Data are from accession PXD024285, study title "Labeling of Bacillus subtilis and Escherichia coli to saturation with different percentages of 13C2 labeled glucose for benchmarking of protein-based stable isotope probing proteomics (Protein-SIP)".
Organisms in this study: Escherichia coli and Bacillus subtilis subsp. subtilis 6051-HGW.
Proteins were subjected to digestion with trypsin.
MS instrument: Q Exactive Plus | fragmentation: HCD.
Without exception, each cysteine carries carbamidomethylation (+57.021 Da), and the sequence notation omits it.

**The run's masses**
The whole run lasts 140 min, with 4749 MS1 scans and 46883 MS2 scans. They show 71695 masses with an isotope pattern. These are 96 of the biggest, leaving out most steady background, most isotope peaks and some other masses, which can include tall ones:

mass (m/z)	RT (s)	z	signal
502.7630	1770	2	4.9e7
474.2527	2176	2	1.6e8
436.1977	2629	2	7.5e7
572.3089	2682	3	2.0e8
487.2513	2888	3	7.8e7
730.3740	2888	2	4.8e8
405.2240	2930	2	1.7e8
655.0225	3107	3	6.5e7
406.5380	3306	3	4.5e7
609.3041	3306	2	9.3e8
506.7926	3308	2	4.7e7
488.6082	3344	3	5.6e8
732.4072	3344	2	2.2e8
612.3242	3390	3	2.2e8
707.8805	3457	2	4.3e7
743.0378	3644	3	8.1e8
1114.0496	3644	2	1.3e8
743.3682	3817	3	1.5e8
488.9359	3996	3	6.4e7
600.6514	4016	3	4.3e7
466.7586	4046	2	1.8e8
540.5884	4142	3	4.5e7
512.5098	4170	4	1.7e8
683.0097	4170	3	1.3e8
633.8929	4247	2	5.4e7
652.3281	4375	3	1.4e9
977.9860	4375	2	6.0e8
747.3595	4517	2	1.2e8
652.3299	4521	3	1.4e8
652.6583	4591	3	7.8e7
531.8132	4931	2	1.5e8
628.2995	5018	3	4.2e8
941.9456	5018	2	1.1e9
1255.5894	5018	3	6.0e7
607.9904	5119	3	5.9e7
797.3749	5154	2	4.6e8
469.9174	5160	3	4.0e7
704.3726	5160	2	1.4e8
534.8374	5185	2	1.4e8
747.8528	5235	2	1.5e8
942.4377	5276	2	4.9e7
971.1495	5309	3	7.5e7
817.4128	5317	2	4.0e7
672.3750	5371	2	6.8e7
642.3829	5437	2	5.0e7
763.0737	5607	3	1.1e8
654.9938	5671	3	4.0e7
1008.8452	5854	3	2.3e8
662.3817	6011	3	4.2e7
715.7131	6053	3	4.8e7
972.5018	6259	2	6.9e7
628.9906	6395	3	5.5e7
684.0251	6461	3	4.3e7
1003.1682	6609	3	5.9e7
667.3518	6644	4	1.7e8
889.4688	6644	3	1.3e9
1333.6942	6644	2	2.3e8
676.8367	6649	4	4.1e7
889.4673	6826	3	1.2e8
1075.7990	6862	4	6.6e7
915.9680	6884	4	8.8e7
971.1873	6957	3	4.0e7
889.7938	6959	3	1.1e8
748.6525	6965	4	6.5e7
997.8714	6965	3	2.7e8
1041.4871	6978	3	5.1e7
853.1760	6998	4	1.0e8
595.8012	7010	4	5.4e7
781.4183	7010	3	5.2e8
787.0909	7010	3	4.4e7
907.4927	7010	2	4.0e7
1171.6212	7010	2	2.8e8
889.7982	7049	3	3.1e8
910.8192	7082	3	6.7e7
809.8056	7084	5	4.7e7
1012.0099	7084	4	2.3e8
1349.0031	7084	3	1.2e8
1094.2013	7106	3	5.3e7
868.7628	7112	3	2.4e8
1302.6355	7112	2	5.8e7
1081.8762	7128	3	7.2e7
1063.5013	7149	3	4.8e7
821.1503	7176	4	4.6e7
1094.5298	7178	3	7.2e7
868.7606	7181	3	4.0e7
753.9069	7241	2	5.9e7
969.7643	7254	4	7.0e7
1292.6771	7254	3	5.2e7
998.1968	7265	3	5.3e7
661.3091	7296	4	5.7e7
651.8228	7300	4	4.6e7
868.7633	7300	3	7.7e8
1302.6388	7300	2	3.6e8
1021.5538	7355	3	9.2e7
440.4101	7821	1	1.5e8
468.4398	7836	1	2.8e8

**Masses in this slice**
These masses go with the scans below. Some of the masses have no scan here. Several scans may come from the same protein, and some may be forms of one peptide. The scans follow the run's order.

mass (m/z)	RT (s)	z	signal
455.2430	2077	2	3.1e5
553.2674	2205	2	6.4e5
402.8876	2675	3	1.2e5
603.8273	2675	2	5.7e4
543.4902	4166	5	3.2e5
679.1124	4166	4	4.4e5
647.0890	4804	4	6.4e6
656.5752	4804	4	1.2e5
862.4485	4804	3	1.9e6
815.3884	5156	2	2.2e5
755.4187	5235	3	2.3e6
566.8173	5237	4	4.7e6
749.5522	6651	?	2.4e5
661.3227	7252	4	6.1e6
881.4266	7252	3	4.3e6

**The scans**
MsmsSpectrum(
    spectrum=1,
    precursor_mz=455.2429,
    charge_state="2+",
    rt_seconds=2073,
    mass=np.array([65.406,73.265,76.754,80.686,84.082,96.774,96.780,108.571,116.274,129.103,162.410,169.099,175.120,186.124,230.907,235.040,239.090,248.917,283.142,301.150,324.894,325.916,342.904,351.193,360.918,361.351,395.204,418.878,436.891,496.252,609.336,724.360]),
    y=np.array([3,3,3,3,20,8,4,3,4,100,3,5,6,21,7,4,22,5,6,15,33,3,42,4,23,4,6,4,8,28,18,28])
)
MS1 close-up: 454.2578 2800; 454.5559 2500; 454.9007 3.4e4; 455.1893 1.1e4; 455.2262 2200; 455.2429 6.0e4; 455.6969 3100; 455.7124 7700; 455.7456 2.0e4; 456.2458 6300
Ion assignments: y1 +R = 175.12 | y3 +GY = 395.20 | y4 +T = 496.25 | y5 +I = 609.34 | y6 +D = 724.36 | b2 +GK = 186.12 | b3 +D = 301.15 | b2-NH3 = 169.10 | b3-H2O = 283.14 | Imm-K-NH3 = 84.08
Assignment: GKDITGYR (confidence 99%)
Protein: Putative cysteine protease YraA (yraA, O06006)

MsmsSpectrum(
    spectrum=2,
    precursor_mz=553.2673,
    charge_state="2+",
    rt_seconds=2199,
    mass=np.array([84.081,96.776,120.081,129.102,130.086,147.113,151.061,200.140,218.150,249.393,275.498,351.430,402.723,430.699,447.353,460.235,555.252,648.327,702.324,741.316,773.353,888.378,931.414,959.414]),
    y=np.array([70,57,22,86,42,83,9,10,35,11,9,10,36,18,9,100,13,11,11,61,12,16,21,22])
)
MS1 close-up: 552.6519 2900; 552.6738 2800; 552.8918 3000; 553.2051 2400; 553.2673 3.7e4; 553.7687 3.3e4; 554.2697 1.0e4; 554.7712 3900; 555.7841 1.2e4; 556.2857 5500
Ion assignments: y1 +K = 147.11 | y2 +A = 218.15 | y6 = 648.33 | y7 2+ +R = 402.72 | y8 2+ +D = 460.24 | b5 = 555.25 | b7 +GE = 741.32 | b8 +F = 888.38 | b9 +A = 959.41 | y1-H2O = 129.10 | y1-NH3 = 130.09 | y2-H2O = 200.14 | Imm-K-NH3 = 84.08 | Imm-F = 120.08
Assignment: ADDRPGEFAK (confidence 99%)
Protein: Putative cysteine protease YraA (yraA, O06006)

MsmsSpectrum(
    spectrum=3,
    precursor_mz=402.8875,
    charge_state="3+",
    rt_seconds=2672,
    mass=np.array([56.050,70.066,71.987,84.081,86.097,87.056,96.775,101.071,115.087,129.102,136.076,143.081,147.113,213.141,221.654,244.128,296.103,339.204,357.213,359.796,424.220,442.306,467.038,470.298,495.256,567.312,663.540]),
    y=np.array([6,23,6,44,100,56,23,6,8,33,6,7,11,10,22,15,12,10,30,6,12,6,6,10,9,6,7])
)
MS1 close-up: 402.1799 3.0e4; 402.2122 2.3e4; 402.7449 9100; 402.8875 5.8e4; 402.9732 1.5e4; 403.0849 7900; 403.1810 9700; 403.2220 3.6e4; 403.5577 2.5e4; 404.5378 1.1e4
Ion assignments: y1 +K = 147.11 | y3 +NY = 424.22 | y4 +A = 495.26 | b2 +KD = 244.13 | b3 +L = 357.21 | b4 +I = 470.30 | y1-H2O = 129.10 | b3-H2O = 339.20 | b5-NH3 = 567.31 | Imm-K-NH3 = 84.08 | Imm-L/I = 86.10 | Imm-N = 87.06 | Imm-Y = 136.08
Assignment: KDLINAGANYK (confidence 99%)
Protein: Putative cysteine protease YraA (yraA, O06006)

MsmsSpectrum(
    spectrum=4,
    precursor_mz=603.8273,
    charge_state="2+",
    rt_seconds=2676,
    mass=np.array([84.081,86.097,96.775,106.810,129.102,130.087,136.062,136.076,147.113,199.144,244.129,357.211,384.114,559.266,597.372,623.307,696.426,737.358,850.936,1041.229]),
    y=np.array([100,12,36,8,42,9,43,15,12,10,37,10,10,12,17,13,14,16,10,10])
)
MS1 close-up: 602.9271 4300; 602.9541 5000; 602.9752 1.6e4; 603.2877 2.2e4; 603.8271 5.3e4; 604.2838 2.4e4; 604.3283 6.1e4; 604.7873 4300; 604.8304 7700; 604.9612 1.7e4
Same neutral mass as scan 3, in a different charge state and at about the same time. Recurring here: scan 3's b2, b3 and y1.
Ion assignments: y1 +K = 147.11 | y7 = 737.36 | b2 +KD = 244.13 | b3 +L = 357.21 | y1-H2O = 129.10 | y1-NH3 = 130.09 | Imm-K-NH3 = 84.08 | Imm-L/I = 86.10 | Imm-Y = 136.08
Assignment: KDLINAGANYK (confidence 99%)
Protein: Putative cysteine protease YraA (yraA, O06006)

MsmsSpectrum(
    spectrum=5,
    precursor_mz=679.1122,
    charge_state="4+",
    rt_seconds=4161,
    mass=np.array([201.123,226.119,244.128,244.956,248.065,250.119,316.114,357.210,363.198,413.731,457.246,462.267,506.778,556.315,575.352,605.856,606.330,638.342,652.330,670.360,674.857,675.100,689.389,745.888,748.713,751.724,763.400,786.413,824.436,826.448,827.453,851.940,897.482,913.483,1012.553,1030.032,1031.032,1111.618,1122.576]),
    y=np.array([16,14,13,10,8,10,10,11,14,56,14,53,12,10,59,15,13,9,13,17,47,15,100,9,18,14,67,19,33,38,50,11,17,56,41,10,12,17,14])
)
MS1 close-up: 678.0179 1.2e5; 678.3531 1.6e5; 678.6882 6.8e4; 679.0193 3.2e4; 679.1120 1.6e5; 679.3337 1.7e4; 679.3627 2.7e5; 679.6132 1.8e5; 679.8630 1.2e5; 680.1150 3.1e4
Ion assignments: y3 +TSR = 363.20 | y4 +V = 462.27 | y5 +I = 575.35 | y6 +N = 689.39 | y7 +H = 826.45 | y7 2+ = 413.73 | y8 +S = 913.48 | y8 2+ = 457.25 | y9 +V = 1012.55 | y9 2+ = 506.78 | y10 +V = 1111.62 | y10 2+ = 556.32 | y11 2+ +V = 605.86 | y12 2+ +E = 670.36 | y14 2+ +DA = 763.40 | y15 2+ +K = 827.45 | y16 3+ +Y = 606.33 | y19 2+ +GAN = 1030.03 | y21 2+ +NA = 1122.58 | y21 3+ = 748.71 | y22 3+ +I = 786.41 | b2 +KD = 244.13 | b3 +L = 357.21 | b9 = 897.48 | b12 2+ +YKD = 652.33 | b2-H2O = 226.12 | b6-NH3 = 638.34 | precursor-NH3 4+ = 674.86 | int. VT = 201.12 | int. DAE = 316.11
Assignment: KDLINAGANYKDAEVVVSHNIVTSR (confidence 99%)
Protein: Putative cysteine protease YraA (yraA, O06006)

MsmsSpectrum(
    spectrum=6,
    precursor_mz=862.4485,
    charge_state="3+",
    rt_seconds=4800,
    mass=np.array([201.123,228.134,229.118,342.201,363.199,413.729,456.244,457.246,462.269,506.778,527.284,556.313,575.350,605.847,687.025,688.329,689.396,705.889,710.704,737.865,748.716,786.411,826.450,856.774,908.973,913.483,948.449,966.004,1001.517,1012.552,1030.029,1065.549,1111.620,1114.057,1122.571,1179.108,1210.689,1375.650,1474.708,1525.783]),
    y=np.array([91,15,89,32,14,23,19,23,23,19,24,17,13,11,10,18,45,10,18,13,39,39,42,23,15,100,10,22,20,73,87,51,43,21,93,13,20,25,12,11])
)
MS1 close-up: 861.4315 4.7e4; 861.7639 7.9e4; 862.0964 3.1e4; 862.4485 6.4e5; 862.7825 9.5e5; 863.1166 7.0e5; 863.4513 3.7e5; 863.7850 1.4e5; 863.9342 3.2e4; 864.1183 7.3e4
Compared with scan 5, the neutral mass is about 128.10 Da lighter. Recurring here: scan 5's y9 2+, y10, y10 2+, y11 2+, y19 2+, y21 2+, y21 3+ and y22 3+. Shifted by that mass: scan 5's b3 to 229.12 (b2 here).
Ion assignments: y3 +TSR = 363.20 | y4 +V = 462.27 | y5 +I = 575.35 | y6 +N = 689.40 | y7 +H = 826.45 | y7 2+ = 413.73 | y8 +S = 913.48 | y8 2+ = 457.25 | y9 +V = 1012.55 | y9 2+ = 506.78 | y10 +V = 1111.62 | y10 2+ = 556.31 | y11 +V = 1210.69 | y11 2+ = 605.85 | y13 2+ +AE = 705.89 | y14 +D = 1525.78 | y16 2+ +YK = 908.97 | y17 2+ +N = 966.00 | y18 2+ +A = 1001.52 | y19 2+ +G = 1030.03 | y20 2+ +A = 1065.55 | y21 2+ +N = 1122.57 | y21 3+ = 748.72 | y22 2+ +I = 1179.11 | y22 3+ = 786.41 | b2 +DL = 229.12 | b3 +I = 342.20 | b4 +N = 456.24 | b5 +A = 527.28 | b13 = 1375.65 | b13 2+ = 688.33 | b14 +V = 1474.71 | b14 2+ = 737.87 | y21-NH3 2+ = 1114.06 | a2 = 201.12 | precursor-NH3 3+ = 856.77 | int. IN = 228.13
Assignment: DLINAGANYKDAEVVVSHNIVTSR (confidence 99%)
Protein: Putative cysteine protease YraA (yraA, O06006)

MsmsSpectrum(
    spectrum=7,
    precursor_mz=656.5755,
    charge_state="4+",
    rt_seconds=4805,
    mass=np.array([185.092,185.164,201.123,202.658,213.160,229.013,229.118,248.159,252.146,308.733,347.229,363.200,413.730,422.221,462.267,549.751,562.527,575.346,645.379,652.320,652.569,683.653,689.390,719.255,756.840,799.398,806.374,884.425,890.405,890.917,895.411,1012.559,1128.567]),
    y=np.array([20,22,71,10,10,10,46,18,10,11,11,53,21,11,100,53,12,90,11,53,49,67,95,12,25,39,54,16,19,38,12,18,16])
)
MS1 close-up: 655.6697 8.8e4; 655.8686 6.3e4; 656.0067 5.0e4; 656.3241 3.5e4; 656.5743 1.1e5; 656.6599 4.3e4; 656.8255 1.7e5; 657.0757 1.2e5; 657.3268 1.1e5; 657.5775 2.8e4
Ion assignments: y3 +TSR = 363.20 | y4 +V = 462.27 | y5 +I = 575.35 | y6 +N = 689.39 | y7 2+ +H = 413.73 | y9 +VS = 1012.56 | b10 2+ = 549.75 | b14 2+ = 756.84 | b15 2+ +V = 806.37 | b19 3+ = 683.65 | b17-NH3 2+ = 890.92 | precursor-NH3 4+ = 652.32 | int. IV-CO = 185.16 | int. VT = 201.12 | int. IV = 213.16 | int. EV = 229.12 | precursor-NH3 4+ 13C = 652.57
Assignment: DLINAGANYKDAEVVVSHNIVTSR and a calcium ion in place of two protons (+37.947 Da), position not fixed by the fragments (confidence 40%)
Protein: Putative cysteine protease YraA (yraA, O06006), if the peptide is right

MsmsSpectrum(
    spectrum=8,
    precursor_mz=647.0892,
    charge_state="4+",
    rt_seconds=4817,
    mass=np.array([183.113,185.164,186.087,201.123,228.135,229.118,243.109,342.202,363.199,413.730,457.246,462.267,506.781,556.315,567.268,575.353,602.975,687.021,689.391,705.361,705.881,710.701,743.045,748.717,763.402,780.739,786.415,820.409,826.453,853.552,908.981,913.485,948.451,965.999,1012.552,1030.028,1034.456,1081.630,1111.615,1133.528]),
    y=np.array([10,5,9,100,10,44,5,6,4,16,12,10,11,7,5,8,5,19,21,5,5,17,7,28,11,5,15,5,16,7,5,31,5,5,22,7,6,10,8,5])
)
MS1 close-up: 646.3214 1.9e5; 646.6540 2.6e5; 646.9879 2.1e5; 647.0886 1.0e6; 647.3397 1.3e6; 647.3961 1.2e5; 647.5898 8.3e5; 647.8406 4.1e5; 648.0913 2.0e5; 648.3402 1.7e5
Same neutral mass as scan 6, at another charge and at about the same time. The peaks in common include that scan's y9 2+, y10, y10 2+, y16 2+, y17 2+, y19 2+, y21 3+ and y22 3+.
Ion assignments: y3 +TSR = 363.20 | y4 +V = 462.27 | y5 +I = 575.35 | y6 +N = 689.39 | y7 +H = 826.45 | y7 2+ = 413.73 | y8 +S = 913.49 | y8 2+ = 457.25 | y9 +V = 1012.55 | y9 2+ = 506.78 | y10 +V = 1111.62 | y10 2+ = 556.32 | y14 2+ = 763.40 | y16 2+ +YK = 908.98 | y17 2+ +N = 966.00 | y19 2+ +GA = 1030.03 | y19 3+ = 687.02 | y20 3+ +A = 710.70 | y21 3+ +N = 748.72 | y22 3+ +I = 786.42 | b2 +DL = 229.12 | b3 +I = 342.20 | a2 = 201.12 | int. NA = 186.09 | int. IN = 228.14 | int. NAG = 243.11
Assignment: DLINAGANYKDAEVVVSHNIVTSR (confidence 99%)
Protein: Putative cysteine protease YraA (yraA, O06006)

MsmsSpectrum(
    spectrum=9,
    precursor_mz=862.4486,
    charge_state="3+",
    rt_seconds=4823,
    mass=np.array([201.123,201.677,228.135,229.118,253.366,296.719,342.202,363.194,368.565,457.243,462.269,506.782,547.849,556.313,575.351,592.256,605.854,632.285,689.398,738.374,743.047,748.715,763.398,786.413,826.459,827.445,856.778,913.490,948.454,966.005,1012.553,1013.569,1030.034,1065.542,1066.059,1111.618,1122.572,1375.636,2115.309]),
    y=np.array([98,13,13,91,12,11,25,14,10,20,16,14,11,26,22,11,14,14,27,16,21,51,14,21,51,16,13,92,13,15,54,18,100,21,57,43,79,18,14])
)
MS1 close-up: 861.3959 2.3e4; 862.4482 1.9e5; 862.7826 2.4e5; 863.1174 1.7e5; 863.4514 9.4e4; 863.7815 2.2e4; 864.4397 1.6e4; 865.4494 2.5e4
Same precursor as scan 6 and at about the same time. Shared peaks include scan 6's y10 2+, y11 2+, y17 2+, y19 2+, y20 2+, y21 2+, y21 3+ and y22 3+.
Ion assignments: y3 +TSR = 363.19 | y4 +V = 462.27 | y5 +I = 575.35 | y6 +N = 689.40 | y7 +H = 826.46 | y8 +S = 913.49 | y8 2+ = 457.24 | y9 +V = 1012.55 | y9 2+ = 506.78 | y10 +V = 1111.62 | y10 2+ = 556.31 | y11 2+ +V = 605.85 | y14 2+ +DAE = 763.40 | y15 2+ +K = 827.45 | y17 2+ +NY = 966.01 | y19 2+ +GA = 1030.03 | y20 2+ +A = 1065.54 | y21 2+ +N = 1122.57 | y21 3+ = 748.72 | y22 3+ +I = 786.41 | b2 +DL = 229.12 | b3 +I = 342.20 | b13 = 1375.64 | a2 = 201.12 | precursor-NH3 3+ = 856.78 | int. IN = 228.14
Assignment: DLINAGANYKDAEVVVSHNIVTSR (confidence 99%)
Protein: Putative cysteine protease YraA (yraA, O06006)

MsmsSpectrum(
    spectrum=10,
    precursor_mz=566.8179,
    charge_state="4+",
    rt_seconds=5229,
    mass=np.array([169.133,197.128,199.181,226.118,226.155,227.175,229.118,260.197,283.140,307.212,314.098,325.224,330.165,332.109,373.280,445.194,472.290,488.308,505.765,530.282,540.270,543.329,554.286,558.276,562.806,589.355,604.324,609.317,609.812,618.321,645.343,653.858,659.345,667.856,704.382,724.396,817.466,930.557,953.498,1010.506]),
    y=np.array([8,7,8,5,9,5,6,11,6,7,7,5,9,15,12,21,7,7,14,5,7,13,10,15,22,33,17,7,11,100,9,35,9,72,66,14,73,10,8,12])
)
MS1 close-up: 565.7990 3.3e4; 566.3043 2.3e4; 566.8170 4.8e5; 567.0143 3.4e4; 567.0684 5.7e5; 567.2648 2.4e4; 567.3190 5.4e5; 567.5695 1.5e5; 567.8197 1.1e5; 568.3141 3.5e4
Ion assignments: y2 +LK = 260.20 | y3 +L = 373.28 | y4 +D = 488.31 | y5 +T = 589.36 | y6 +D = 704.38 | y7 +I = 817.47 | y8 +L = 930.56 | b2 +KP = 226.16 | b3 +V = 325.22 | b4 +F = 472.29 | b5 +A = 543.33 | b8 +ICH = 953.50 | b9 2+ +G = 505.77 | b10 2+ +P = 554.29 | b11 2+ +Q = 618.32 | b12 2+ +V = 667.86 | b13 2+ +L = 724.40 | b3-H2O = 307.21 | b11-H2O 2+ = 609.32 | b11-NH3 2+ = 609.81 | b12-NH3 2+ = 659.35 | int. PV-CO = 169.13 | int. PV = 197.13 | int. LI-CO = 199.18 | int. PQ = 226.12 | int. LI = 227.18 | int. ID = 229.12 | int. GPQ = 283.14 | int. DTD-H2O = 314.10 | int. IDT = 330.17 | int. DTD = 332.11 | int. IDTD = 445.19
Assignment: KPVFAICHGPQVLIDTDLLK (confidence 99%)
Protein: Putative cysteine protease YraA (yraA, O06006)

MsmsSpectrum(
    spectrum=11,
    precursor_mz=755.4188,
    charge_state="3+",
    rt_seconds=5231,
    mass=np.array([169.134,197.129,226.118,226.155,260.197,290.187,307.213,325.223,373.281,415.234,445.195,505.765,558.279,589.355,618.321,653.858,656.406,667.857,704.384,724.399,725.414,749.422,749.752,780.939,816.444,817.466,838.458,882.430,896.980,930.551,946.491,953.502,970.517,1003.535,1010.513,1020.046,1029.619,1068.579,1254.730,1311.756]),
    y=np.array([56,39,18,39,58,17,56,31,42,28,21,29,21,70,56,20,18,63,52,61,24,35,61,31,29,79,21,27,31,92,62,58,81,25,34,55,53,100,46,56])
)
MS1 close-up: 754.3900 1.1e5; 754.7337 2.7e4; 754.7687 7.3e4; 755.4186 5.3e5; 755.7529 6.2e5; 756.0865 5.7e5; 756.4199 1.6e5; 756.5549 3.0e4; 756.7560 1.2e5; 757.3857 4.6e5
Same neutral mass as scan 10, in a different charge state and at about the same time. Recurring here: scan 10's b12 2+, b13 2+, y2, y3, y5, y6, y7 and y8.
Ion assignments: y2 +LK = 260.20 | y3 +L = 373.28 | y5 +TD = 589.36 | y6 +D = 704.38 | y7 +I = 817.47 | y8 +L = 930.55 | y9 +V = 1029.62 | y11 +PQ = 1254.73 | y12 +G = 1311.76 | y16 2+ = 896.98 | y17 2+ +F = 970.52 | y18 2+ +V = 1020.05 | y19 2+ +P = 1068.58 | b2 +KP = 226.16 | b3 +V = 325.22 | b6 +FAI = 656.41 | b7 +C = 816.44 | b8 +H = 953.50 | b9 2+ +G = 505.77 | b11 2+ +PQ = 618.32 | b12 2+ +V = 667.86 | b13 2+ +L = 724.40 | b14 2+ +I = 780.94 | b15 2+ +D = 838.46 | b17 2+ +TD = 946.49 | b3-H2O = 307.21 | precursor-H2O 3+ = 749.42 | precursor-NH3 3+ = 749.75 | int. PV-CO = 169.13 | int. PV = 197.13 | int. PQ = 226.12 | int. PVFA = 415.23 | int. IDTD = 445.20
Assignment: KPVFAICHGPQVLIDTDLLK (confidence 99%)
Protein: Putative cysteine protease YraA (yraA, O06006)

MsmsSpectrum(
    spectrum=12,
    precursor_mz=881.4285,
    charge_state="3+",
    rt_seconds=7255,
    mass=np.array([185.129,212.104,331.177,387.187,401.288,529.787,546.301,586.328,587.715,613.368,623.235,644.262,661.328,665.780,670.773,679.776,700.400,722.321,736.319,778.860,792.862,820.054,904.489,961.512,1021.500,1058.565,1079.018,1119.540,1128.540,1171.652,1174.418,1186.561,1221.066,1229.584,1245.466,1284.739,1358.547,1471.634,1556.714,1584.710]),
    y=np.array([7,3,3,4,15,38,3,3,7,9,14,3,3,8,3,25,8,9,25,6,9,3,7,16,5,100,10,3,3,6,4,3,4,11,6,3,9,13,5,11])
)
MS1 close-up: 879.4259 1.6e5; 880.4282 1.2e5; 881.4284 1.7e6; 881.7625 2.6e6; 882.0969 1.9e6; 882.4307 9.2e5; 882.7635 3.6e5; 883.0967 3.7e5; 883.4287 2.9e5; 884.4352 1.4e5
Ion assignments: y3 +LLR = 401.29 | y5 +PD = 613.37 | y6 +S = 700.40 | y8 +GF = 904.49 | y9 +G = 961.51 | y10 +P = 1058.57 | y10 2+ = 529.79 | y11 +I = 1171.65 | y11 2+ = 586.33 | y12 +L = 1284.74 | y19 2+ = 1021.50 | y20 2+ +D = 1079.02 | y21 2+ +V = 1128.54 | y23 2+ +SD = 1229.58 | y23 3+ = 820.05 | b2 +AI = 185.13 | b4 +SD = 387.19 | b12 = 1245.47 | b13 +L = 1358.55 | b14 +L = 1471.63 | b15 +I = 1584.71 | y21-H2O 2+ = 1119.54 | y23-NH3 2+ = 1221.07 | int. PGG = 212.10
Assignment: AISDVDASDFDALLIPGGFSPDLLR with a potassium ion in place of a proton (+37.956 Da); the site is not settled (confidence 90%)
Protein: Putative cysteine protease YraA (yraA, O06006)

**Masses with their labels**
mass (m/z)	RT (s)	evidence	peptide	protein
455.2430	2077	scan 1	GKDITGYR	yraA
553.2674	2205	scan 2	ADDRPGEFAK	yraA
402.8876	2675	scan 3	KDLINAGANYK	yraA
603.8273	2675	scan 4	KDLINAGANYK	yraA
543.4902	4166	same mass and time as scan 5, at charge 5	KDLINAGANYKDAEVVVSHNIVTSR	yraA
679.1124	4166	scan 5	KDLINAGANYKDAEVVVSHNIVTSR	yraA
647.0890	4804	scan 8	DLINAGANYKDAEVVVSHNIVTSR	yraA
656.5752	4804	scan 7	DLINAGANYKDAEVVVSHNIVTSR plus a calcium ion in place of two protons (+37.947 Da), site not determined (only a guess)	yraA, if the peptide is right
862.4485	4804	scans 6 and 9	DLINAGANYKDAEVVVSHNIVTSR	yraA
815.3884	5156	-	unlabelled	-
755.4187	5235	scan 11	KPVFAICHGPQVLIDTDLLK	yraA
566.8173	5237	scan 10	KPVFAICHGPQVLIDTDLLK	yraA
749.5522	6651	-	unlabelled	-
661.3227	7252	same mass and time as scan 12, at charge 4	AISDVDASDFDALLIPGGFSPDLLR and a potassium ion in place of a proton (+37.956 Da), position not fixed by the fragments	yraA
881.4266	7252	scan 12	AISDVDASDFDALLIPGGFSPDLLR, carrying a potassium ion in place of a proton (+37.956 Da) at an undetermined site	yraA

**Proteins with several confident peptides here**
- Scans 1, 2, 3, 4, 5, 6, 8, 9, 10, 11 and 12: 7 peptides of Putative cysteine protease YraA (yraA, O06006). These scans cover residues 56-90, 97-124 and 128-152 of its 169 residues. Scan 7 may belong here too.